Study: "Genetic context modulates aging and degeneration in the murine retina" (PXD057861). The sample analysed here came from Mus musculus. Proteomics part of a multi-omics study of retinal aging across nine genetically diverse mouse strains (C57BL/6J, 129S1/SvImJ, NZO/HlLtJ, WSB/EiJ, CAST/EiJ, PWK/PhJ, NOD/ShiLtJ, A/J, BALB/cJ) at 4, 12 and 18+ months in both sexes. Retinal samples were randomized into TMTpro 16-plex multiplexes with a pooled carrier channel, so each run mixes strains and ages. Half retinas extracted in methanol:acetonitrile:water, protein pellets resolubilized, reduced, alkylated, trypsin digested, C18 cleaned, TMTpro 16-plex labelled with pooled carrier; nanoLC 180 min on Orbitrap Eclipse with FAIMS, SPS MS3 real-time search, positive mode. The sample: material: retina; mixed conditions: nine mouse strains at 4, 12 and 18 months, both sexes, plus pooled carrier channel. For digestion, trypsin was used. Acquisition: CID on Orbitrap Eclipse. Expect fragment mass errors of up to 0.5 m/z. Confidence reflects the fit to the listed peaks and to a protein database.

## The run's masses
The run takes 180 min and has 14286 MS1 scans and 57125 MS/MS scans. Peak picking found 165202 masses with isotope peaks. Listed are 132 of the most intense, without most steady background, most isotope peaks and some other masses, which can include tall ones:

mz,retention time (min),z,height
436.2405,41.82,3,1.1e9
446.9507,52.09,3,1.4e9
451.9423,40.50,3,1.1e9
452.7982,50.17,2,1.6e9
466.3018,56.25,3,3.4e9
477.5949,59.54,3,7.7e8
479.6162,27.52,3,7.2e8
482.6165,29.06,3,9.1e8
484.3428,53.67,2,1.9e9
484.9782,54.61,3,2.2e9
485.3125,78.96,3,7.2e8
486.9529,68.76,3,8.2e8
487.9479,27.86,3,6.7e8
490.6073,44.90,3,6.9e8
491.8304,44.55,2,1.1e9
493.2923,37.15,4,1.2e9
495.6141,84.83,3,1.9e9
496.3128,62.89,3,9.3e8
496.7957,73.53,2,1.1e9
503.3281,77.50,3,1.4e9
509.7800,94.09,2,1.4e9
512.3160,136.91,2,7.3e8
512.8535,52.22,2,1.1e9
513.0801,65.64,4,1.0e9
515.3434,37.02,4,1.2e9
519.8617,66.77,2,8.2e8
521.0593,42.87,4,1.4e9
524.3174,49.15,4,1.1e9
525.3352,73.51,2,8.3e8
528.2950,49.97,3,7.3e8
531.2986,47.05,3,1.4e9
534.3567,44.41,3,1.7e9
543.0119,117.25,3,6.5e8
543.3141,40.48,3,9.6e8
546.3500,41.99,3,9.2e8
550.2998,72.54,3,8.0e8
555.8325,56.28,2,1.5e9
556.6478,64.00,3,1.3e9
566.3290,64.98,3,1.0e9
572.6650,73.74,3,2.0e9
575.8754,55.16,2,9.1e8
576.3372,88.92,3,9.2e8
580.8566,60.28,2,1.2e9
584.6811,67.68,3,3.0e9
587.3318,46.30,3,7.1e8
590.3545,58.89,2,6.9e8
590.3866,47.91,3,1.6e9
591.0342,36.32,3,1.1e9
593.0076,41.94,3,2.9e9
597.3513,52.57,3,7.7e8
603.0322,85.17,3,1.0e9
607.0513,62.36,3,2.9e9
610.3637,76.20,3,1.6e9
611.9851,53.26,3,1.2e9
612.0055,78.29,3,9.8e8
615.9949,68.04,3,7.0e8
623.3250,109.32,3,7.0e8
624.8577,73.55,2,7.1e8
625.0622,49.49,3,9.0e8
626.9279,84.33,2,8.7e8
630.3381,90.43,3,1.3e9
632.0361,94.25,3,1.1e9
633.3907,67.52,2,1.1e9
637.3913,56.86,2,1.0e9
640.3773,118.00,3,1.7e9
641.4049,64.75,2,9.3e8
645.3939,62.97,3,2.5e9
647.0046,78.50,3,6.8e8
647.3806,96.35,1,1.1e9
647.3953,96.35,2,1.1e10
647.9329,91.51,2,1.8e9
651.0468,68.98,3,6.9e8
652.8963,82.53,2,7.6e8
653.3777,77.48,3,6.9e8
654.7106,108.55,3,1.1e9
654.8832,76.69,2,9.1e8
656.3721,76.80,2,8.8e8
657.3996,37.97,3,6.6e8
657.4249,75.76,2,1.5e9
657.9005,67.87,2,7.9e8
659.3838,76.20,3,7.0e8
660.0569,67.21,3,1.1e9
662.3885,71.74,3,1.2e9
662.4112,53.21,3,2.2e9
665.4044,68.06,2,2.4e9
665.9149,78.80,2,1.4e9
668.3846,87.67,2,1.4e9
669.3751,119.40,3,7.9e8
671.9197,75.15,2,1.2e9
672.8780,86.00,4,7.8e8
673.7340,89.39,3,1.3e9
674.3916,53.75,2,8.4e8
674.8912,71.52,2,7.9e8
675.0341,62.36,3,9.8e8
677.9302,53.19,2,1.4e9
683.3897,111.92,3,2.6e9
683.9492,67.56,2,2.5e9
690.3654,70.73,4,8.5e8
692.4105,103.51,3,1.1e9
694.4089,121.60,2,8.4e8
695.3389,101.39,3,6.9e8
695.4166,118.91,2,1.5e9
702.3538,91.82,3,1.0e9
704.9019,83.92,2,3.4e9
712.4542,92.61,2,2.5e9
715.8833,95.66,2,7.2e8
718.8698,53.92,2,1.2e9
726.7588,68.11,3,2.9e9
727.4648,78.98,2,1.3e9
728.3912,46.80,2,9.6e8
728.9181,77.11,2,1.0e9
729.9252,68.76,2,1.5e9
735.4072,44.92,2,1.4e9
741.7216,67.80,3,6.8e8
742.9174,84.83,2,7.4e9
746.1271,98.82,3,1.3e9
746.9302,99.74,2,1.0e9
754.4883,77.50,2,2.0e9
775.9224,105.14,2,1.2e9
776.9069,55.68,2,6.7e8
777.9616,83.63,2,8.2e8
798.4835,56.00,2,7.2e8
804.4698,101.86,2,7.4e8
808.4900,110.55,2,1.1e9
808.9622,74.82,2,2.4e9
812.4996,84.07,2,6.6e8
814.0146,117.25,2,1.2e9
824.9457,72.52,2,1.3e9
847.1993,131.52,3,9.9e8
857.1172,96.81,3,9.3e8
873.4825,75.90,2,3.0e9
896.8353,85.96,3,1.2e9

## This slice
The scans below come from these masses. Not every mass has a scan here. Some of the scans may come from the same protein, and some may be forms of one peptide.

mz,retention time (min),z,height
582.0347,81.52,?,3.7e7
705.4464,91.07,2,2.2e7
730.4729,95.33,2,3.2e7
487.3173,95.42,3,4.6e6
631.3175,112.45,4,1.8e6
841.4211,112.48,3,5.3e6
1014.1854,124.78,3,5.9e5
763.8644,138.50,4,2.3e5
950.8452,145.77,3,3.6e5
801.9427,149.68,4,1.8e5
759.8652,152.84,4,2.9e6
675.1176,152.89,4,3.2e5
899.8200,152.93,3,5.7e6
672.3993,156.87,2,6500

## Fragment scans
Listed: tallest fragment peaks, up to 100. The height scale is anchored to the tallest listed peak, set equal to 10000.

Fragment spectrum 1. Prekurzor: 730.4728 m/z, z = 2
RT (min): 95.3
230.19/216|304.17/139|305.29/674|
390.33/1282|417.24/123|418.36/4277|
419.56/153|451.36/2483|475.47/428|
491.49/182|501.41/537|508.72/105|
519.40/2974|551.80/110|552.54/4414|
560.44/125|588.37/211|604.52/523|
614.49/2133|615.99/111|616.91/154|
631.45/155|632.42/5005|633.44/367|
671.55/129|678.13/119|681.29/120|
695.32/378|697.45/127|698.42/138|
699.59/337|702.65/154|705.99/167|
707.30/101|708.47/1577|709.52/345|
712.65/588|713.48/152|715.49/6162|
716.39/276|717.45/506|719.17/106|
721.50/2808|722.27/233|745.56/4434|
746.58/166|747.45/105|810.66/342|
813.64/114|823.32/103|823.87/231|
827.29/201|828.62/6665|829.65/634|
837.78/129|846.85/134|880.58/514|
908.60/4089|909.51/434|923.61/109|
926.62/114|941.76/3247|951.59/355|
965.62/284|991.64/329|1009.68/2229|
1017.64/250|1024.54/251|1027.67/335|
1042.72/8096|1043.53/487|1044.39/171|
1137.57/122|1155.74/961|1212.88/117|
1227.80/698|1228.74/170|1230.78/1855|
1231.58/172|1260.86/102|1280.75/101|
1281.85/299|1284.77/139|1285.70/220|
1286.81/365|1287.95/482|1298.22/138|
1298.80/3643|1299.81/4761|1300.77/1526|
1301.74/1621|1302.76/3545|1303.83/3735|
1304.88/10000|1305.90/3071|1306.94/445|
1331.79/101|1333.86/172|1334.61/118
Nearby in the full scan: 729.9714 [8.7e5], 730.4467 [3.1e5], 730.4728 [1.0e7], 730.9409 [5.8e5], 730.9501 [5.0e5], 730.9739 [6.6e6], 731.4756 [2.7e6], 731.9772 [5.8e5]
Candidate: [TMTpro]-LTILYTK[TMTpro]
ID confidence: confident
Assignments: 451.36 [y1 +K[TMTpro]] | 552.54 [y2 +T] | 715.49 [y3 +Y] | 828.62 [y4 +L] | 941.76 [y5 +I] | 1042.72 [y6 +T] | 418.36 [b1 +[TMTpro]-L] | 519.40 [b2 +T] | 632.42 [b3 +I] | 745.56 [b4 +L] | 908.60 [b5 +Y] | 1009.68 [b6 +T] | 810.66 [y4-H2O] | 501.41 [b2-H2O] | 614.49 [b3-H2O] | 991.64 [b6-H2O] | 390.33 [a1] | 604.52 [a3] | 880.58 [a5] | 721.50 [p-H2O 2+] | 633.44 [b3 M+1] | 716.39 [y3 M+1] | 746.58 [b4 M+1] | 829.65 [y4 M+1] | 909.51 [b5 M+1] | 1043.53 [y6 M+1]

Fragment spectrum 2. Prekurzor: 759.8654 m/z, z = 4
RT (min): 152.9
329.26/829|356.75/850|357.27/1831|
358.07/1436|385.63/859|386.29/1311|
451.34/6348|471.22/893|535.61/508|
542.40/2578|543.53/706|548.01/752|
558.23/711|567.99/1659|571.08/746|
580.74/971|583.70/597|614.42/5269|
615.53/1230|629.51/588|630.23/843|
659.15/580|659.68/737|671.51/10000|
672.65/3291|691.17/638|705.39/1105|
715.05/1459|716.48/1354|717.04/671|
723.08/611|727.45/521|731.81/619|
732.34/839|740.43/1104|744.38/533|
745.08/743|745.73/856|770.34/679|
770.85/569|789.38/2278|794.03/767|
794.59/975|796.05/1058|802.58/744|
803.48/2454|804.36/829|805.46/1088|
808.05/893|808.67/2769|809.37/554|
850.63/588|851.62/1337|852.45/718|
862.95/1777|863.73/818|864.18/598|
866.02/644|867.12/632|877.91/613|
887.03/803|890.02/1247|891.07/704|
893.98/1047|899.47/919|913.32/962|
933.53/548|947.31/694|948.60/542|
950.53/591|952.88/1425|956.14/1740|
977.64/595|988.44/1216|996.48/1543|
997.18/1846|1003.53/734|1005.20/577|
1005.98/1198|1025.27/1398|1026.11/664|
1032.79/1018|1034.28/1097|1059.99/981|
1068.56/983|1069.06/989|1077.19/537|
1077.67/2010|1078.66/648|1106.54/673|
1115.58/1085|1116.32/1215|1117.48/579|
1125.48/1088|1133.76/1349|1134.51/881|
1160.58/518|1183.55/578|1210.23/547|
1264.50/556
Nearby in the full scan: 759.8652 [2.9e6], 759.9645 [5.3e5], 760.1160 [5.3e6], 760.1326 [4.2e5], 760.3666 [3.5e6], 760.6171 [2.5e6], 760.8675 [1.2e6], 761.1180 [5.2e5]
Candidate: [Acetyl]-AGWNAYIDSLMADGTC[Carbamidomethyl]QDAAIVGYK[TMTpro]
ID confidence: confident
Assignments: 451.34 [y1 +K[TMTpro]] | 614.42 [y2 +Y] | 671.51 [y3 +G] | 715.05 [y10 2+] | 794.03 [y12 2+ +GT] | 851.62 [y13 2+ +D] | 887.03 [y14 2+ +A] | 952.88 [y15 2+ +M] | 357.27 [b3 +[Acetyl]-AGW] | 471.22 [b4 +N] | 542.40 [b5 +A] | 705.39 [b6 +Y] | 933.53 [b8 +ID] | 1133.76 [b10 +SL] | 1077.67 [b20 2+] | 1003.53 [b9-NH3] | 1115.58 [b10-H2O] | 796.05 [b15-H2O 2+] | 329.26 [a3] | 543.53 [b5 M+1] | 615.53 [y2 M+1] | 672.65 [y3 M+1]

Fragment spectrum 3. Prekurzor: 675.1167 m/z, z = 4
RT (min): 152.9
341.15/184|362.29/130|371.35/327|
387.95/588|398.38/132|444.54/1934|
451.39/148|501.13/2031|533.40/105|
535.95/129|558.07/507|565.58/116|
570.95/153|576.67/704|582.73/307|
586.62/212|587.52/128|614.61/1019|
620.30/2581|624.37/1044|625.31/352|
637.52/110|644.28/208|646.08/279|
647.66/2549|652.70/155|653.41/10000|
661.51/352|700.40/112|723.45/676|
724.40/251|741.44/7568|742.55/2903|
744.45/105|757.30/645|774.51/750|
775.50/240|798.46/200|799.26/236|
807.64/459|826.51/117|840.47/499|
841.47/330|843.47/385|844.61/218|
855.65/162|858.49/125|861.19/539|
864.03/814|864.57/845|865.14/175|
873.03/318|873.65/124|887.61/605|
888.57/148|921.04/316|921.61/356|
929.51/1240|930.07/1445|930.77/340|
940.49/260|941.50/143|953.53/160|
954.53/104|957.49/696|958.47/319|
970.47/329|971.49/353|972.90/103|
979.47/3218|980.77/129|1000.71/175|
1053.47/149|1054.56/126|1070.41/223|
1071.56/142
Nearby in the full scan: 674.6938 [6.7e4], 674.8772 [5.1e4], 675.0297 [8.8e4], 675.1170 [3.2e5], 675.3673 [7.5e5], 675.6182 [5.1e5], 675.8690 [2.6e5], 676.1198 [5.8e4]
Candidate: [TMTpro]-LDQILLNGNNITMLVPGGEGPEV
ID confidence: probable
Assignments: 741.44 [y8] | 840.47 [y9 +V] | 661.51 [b3 +[TMTpro]-LDQ] | 774.51 [b4 +I] | 887.61 [b5 +L] | 444.54 [b5 2+] | 501.13 [b6 2+ +L] | 807.64 [b12 2+] | 873.03 [b13 2+ +M] | 929.51 [b14 2+ +L] | 979.47 [b15 2+ +V] | 723.45 [y8-H2O] | 864.03 [b13-H2O 2+] | 724.40 [y8-H2O M+1] | 742.55 [y8 M+1] | 775.50 [b4 M+1] | 841.47 [y9 M+1] | 888.57 [b5 M+1]

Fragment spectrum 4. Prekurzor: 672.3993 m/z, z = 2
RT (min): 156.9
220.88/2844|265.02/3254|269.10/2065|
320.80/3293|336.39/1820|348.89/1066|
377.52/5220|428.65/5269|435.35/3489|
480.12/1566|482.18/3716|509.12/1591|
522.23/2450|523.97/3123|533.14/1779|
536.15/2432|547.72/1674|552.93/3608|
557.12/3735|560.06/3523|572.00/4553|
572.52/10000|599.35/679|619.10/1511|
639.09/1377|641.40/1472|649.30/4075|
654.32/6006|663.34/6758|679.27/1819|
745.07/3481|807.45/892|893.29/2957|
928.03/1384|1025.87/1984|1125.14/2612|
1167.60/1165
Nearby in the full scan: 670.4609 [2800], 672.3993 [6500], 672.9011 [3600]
Candidate: no peptide assigned

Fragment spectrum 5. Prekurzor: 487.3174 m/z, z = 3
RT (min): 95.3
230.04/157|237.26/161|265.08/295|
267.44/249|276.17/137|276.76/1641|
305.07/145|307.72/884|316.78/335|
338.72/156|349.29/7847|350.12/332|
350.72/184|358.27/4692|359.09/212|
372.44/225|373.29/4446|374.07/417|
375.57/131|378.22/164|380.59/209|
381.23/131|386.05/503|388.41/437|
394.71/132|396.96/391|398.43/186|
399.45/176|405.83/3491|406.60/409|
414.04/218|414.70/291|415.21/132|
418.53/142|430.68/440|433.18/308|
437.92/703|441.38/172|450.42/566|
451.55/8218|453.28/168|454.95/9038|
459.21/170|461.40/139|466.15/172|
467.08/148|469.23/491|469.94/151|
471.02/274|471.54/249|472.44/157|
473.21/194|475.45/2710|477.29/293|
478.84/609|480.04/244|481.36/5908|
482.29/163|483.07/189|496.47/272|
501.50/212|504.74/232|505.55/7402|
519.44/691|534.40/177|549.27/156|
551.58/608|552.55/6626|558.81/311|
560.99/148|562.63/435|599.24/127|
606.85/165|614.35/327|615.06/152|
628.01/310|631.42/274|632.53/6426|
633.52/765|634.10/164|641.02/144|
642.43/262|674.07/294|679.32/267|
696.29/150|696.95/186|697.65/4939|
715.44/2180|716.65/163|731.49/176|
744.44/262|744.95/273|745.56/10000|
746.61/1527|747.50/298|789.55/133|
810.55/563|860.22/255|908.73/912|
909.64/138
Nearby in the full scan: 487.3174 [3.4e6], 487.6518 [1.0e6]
Same neutral mass as scan 1, at another charge and at about the same time. Shared peaks include that scan's b2, b3, b4, b5, y1, y2 and y3.
Candidate: [TMTpro]-LTILYTK[TMTpro]
ID confidence: confident
Assignments: 451.55 [y1 +K[TMTpro]] | 552.55 [y2 +T] | 276.76 [y2 2+] | 715.44 [y3 +Y] | 358.27 [y3 2+] | 471.54 [y5 2+ +IL] | 519.44 [b2 +[TMTpro]-LT] | 632.53 [b3 +I] | 745.56 [b4 +L] | 373.29 [b4 2+] | 908.73 [b5 +Y] | 454.95 [b5 2+] | 505.55 [b6 2+ +T] | 481.36 [p-H2O 3+] | 633.52 [b3 M+1] | 746.61 [b4 M+1] | 909.64 [b5 M+1]

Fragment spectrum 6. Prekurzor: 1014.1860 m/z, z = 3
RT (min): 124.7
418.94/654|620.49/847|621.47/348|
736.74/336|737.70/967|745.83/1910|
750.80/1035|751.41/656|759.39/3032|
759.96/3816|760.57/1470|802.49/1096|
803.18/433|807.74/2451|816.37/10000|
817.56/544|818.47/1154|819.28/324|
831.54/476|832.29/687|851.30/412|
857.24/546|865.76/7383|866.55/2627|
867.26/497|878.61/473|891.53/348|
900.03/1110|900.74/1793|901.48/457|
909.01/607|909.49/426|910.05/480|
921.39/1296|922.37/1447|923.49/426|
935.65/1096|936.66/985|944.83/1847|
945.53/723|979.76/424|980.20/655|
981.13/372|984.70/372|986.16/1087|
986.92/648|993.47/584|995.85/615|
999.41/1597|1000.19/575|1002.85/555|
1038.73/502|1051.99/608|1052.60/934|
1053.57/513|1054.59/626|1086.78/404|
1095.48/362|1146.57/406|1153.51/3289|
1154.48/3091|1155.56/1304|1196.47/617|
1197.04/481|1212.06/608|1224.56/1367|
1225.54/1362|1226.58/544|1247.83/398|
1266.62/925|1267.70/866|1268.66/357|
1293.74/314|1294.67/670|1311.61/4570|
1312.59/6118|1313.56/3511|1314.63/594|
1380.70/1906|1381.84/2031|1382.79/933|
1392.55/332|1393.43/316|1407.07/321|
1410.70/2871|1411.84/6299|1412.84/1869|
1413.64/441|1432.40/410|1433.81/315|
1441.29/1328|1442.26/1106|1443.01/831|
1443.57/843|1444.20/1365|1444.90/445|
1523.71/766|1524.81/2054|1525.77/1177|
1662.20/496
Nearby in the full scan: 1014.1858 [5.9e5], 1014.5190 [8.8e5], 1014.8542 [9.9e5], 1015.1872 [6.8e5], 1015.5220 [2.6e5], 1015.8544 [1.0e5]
Candidate: none found

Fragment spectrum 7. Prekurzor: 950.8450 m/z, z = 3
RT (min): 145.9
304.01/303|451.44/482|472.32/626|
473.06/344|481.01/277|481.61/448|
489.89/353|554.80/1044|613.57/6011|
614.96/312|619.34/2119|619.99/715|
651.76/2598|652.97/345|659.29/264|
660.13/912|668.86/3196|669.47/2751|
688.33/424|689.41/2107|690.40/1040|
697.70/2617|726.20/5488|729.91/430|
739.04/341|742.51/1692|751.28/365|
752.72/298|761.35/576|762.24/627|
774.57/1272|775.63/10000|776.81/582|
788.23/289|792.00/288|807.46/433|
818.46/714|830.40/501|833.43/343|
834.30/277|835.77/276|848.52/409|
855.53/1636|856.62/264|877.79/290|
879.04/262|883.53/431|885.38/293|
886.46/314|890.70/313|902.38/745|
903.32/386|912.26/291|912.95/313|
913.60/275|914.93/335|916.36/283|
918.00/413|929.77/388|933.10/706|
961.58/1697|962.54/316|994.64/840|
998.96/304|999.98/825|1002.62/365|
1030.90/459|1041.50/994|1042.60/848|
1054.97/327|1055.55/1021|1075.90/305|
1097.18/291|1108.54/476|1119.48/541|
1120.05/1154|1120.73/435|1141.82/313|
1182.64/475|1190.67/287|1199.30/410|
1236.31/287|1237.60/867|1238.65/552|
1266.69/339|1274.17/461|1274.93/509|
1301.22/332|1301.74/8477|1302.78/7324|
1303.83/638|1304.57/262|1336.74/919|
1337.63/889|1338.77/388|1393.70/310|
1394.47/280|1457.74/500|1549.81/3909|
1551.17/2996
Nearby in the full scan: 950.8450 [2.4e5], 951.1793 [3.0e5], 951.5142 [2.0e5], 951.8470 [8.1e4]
Candidate: [TMTpro]-NNIDSIFEVGGVPYSVLEPVLER
ID confidence: confident
Assignments: 613.57 [y5] | 742.51 [y6 +E] | 855.53 [y7 +L] | 1041.50 [y9 +SV] | 1301.74 [y11 +PY] | 651.76 [y11 2+] | 1457.74 [y13 +GV] | 807.46 [y15 2+ +VG] | 761.35 [b4] | 848.52 [b5 +S] | 961.58 [b6 +I] | 1108.54 [b7 +F] | 554.80 [b7 2+] | 1237.60 [b8 +E] | 619.34 [b8 2+] | 1336.74 [b9 +V] | 668.86 [b9 2+] | 1393.70 [b10 +G] | 726.20 [b11 2+ +G] | 1549.81 [b12 +V] | 775.63 [b12 2+] | 1055.55 [b17 2+] | 1120.05 [b18 2+ +E] | 856.62 [y7 M+1] | 962.54 [b6 M+1] | 1238.65 [b8 M+1] | 1302.78 [y11 M+1] | 1337.63 [b9 M+1]

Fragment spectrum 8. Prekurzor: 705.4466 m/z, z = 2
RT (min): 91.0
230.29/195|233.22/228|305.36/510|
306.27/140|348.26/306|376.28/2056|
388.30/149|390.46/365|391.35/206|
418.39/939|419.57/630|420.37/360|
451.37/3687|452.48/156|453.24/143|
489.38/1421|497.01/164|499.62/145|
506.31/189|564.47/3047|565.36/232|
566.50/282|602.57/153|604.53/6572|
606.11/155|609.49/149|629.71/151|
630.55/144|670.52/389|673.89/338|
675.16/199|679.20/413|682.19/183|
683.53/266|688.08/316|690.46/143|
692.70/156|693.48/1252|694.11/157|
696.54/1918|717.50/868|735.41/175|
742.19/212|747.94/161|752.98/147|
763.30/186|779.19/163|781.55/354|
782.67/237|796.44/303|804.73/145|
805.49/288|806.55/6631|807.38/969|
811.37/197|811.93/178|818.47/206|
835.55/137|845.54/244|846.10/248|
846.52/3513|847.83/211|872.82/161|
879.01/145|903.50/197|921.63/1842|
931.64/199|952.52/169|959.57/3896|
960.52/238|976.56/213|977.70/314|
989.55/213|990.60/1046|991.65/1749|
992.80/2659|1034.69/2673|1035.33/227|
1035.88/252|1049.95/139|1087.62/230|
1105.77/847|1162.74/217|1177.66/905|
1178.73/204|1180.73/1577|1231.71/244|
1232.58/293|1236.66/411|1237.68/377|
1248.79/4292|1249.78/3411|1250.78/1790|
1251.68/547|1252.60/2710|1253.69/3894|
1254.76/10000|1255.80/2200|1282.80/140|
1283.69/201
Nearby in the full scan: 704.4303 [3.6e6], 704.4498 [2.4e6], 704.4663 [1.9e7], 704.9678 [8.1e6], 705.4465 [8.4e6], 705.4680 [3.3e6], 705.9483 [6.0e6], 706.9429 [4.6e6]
Candidate: [TMTpro]-ALDLELK[TMTpro]
ID confidence: possible
Could also be: [TMTpro]-AIDLEIK[TMTpro] (possible)
Assignments, assuming the first: 451.37 [y1 +K[TMTpro]] | 564.47 [y2 +L] | 693.48 [y3 +E] | 806.55 [y4 +L] | 921.63 [y5 +D] | 1034.69 [y6 +L] | 376.28 [b1 +[TMTpro]-A] | 489.38 [b2 +L] | 604.53 [b3 +D] | 717.50 [b4 +L] | 846.52 [b5 +E] | 959.57 [b6 +L] | 348.26 [a1] | 696.54 [p-H2O 2+] | 452.48 [y1 M+1] | 565.36 [y2 M+1] | 807.38 [y4 M+1] | 960.52 [b6 M+1]

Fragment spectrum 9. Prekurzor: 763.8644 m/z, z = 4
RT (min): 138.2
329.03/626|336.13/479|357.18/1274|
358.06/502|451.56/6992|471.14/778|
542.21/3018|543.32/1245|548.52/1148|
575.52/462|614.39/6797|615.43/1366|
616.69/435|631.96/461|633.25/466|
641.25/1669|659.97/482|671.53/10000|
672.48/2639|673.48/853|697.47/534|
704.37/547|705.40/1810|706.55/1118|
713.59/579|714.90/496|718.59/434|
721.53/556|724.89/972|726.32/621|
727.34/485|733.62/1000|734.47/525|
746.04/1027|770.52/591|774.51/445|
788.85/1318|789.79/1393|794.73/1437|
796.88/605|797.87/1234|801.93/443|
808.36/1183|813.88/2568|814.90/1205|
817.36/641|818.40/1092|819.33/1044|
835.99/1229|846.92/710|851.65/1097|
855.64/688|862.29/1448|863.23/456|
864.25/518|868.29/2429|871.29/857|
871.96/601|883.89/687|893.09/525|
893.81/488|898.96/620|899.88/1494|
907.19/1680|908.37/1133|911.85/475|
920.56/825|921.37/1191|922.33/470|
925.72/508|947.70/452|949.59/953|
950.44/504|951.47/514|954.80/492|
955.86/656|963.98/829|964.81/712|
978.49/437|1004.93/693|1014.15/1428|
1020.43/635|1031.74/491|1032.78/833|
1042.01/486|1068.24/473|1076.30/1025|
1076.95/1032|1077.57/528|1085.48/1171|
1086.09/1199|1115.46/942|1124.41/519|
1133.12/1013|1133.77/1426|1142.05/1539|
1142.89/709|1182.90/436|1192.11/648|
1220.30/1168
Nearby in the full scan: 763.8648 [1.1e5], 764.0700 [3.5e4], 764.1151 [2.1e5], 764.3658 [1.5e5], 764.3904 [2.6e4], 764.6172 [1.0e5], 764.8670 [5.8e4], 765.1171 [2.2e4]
Relative to scan 2, the neutral mass is about 16.00 Da heavier. Recurring here: that scan's b3, b5, b6, b10, y1, y2, y3 and y13 2+. Moved by the same mass, divided by the ion's charge: that scan's b20 2+ to 1085.48.
Candidate: [Acetyl]-AGWNAYIDSLM[Oxidation]ADGTC[Carbamidomethyl]QDAAIVGYK[TMTpro]
ID confidence: confident
Assignments: 451.56 [y1 +K[TMTpro]] | 614.39 [y2 +Y] | 671.53 [y3 +G] | 770.52 [y4 +V] | 954.80 [y6 +AI] | 851.65 [y13 2+] | 357.18 [b3 +[Acetyl]-AGW] | 542.21 [b5 +NA] | 705.40 [b6 +Y] | 818.40 [b7 +I] | 1020.43 [b9 +DS] | 1133.77 [b10 +L] | 1085.48 [b20 2+] | 1142.05 [b21 2+ +I] | 1220.30 [b23 2+ +VG] | 1133.12 [b21-H2O 2+] | 543.32 [b5 M+1] | 615.43 [y2 M+1] | 672.48 [y3 M+1]

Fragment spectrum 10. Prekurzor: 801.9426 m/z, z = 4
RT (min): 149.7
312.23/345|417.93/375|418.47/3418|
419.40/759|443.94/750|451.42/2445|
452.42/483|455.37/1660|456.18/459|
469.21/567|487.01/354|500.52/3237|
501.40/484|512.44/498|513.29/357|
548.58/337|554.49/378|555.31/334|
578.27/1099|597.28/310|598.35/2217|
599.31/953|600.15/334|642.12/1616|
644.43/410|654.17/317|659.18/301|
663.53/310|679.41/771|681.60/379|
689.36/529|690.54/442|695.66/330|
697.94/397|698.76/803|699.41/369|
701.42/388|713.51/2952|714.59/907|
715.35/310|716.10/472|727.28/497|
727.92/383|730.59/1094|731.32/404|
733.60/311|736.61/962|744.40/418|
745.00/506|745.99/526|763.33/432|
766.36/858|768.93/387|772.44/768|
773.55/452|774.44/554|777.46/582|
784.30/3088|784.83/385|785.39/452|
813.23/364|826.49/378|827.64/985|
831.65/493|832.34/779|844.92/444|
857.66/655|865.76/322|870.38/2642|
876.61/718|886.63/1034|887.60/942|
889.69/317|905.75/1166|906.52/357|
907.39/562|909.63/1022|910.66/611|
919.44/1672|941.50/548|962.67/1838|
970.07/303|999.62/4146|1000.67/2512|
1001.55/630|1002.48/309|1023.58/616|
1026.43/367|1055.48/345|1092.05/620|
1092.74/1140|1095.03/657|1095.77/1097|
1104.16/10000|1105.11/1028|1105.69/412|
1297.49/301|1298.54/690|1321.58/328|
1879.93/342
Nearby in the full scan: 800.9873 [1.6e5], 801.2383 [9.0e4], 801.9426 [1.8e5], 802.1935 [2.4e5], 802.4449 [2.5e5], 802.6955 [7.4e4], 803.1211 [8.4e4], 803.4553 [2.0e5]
Candidate: [TMTpro]-IPGSINIPLDEVGEALQMNPVDFK[TMTpro]
ID confidence: confident
Assignments: 451.42 [y1 +K[TMTpro]] | 598.35 [y2 +F] | 713.51 [y3 +D] | 909.63 [y5 +PV] | 455.37 [y5 2+] | 1023.58 [y6 +N] | 512.44 [y6 2+] | 578.27 [y7 2+ +M] | 642.12 [y8 2+ +Q] | 698.76 [y9 2+ +L] | 876.61 [y13 2+] | 418.47 [b1 +[TMTpro]-I] | 886.63 [b6] | 999.62 [b7 +I] | 500.52 [b7 2+] | 870.38 [b14 2+] | 905.75 [b15 2+ +A] | 554.49 [b3-H2O] | 419.40 [b1 M+1] | 452.42 [y1 M+1] | 599.31 [y2 M+1] | 714.59 [y3 M+1] | 910.66 [y5 M+1] | 1000.67 [b7 M+1]

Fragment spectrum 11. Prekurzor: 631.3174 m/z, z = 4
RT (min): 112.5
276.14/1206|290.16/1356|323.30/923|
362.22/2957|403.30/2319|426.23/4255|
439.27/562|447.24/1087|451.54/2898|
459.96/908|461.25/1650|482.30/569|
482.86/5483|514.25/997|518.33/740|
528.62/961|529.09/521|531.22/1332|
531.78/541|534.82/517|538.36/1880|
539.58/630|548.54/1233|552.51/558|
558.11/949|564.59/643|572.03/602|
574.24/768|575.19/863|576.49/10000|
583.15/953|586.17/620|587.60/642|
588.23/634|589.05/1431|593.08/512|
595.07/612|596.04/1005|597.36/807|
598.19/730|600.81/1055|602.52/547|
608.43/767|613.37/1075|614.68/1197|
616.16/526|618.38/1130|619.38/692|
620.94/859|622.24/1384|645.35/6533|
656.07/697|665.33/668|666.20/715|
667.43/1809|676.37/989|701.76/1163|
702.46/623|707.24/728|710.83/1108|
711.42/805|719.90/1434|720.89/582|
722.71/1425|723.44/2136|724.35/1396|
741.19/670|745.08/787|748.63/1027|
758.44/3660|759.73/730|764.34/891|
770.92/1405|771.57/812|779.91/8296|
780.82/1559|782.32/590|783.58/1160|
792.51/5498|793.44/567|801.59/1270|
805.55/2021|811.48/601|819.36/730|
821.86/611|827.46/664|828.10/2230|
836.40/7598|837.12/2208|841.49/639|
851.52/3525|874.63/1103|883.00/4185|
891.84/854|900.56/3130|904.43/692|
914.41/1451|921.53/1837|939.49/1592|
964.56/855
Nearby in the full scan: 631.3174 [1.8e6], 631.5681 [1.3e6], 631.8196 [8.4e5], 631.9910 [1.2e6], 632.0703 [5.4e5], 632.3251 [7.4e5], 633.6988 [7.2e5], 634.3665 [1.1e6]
Candidate: [TMTpro]-AAEFQLNDSASYYLNQLDR
ID confidence: confident
Assignments: 290.16 [y2 +DR] | 403.30 [y3 +L] | 645.35 [y5 +NQ] | 758.44 [y6 +L] | 921.53 [y7 +Y] | 665.33 [y11 2+] | 779.91 [y13 2+ +ND] | 836.40 [y14 2+ +L] | 900.56 [y15 2+ +Q] | 447.24 [b2 +[TMTpro]-AA] | 576.49 [b3 +E] | 723.44 [b4 +F] | 851.52 [b5 +Q] | 964.56 [b6 +L] | 482.86 [b6 2+] | 676.37 [b10 2+] | 719.90 [b11 2+ +S] | 801.59 [b12 2+ +Y] | 883.00 [b13 2+ +Y] | 939.49 [b14 2+ +L] | 792.51 [b12-H2O 2+]

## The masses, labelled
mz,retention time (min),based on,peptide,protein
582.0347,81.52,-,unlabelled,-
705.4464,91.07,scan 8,[TMTpro]-ALDLELK[TMTpro] (I or L uncertain),Anxa1 (or a close relative)
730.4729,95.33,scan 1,[TMTpro]-LTILYTK[TMTpro],Ndufa5
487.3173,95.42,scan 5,[TMTpro]-LTILYTK[TMTpro],Ndufa5
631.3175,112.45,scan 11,[TMTpro]-AAEFQLNDSASYYLNQLDR,Gnat2
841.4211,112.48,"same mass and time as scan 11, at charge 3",[TMTpro]-AAEFQLNDSASYYLNQLDR,Gnat2
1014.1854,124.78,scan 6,unlabelled,-
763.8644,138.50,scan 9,[Acetyl]-AGWNAYIDSLM[Oxidation]ADGTC[Carbamidomethyl]QDAAIVGYK[TMTpro],Pfn1
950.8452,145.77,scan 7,[TMTpro]-NNIDSIFEVGGVPYSVLEPVLER,Eloa
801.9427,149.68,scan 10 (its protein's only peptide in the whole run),[TMTpro]-IPGSINIPLDEVGEALQMNPVDFK[TMTpro],Tstd3 (rests on one peptide)
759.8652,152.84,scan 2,[Acetyl]-AGWNAYIDSLMADGTC[Carbamidomethyl]QDAAIVGYK[TMTpro],Pfn1
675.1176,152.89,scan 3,[TMTpro]-LDQILLNGNNITMLVPGGEGPEV,Lsm5
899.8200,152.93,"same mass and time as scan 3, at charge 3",[TMTpro]-LDQILLNGNNITMLVPGGEGPEV,Lsm5
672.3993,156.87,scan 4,unlabelled,-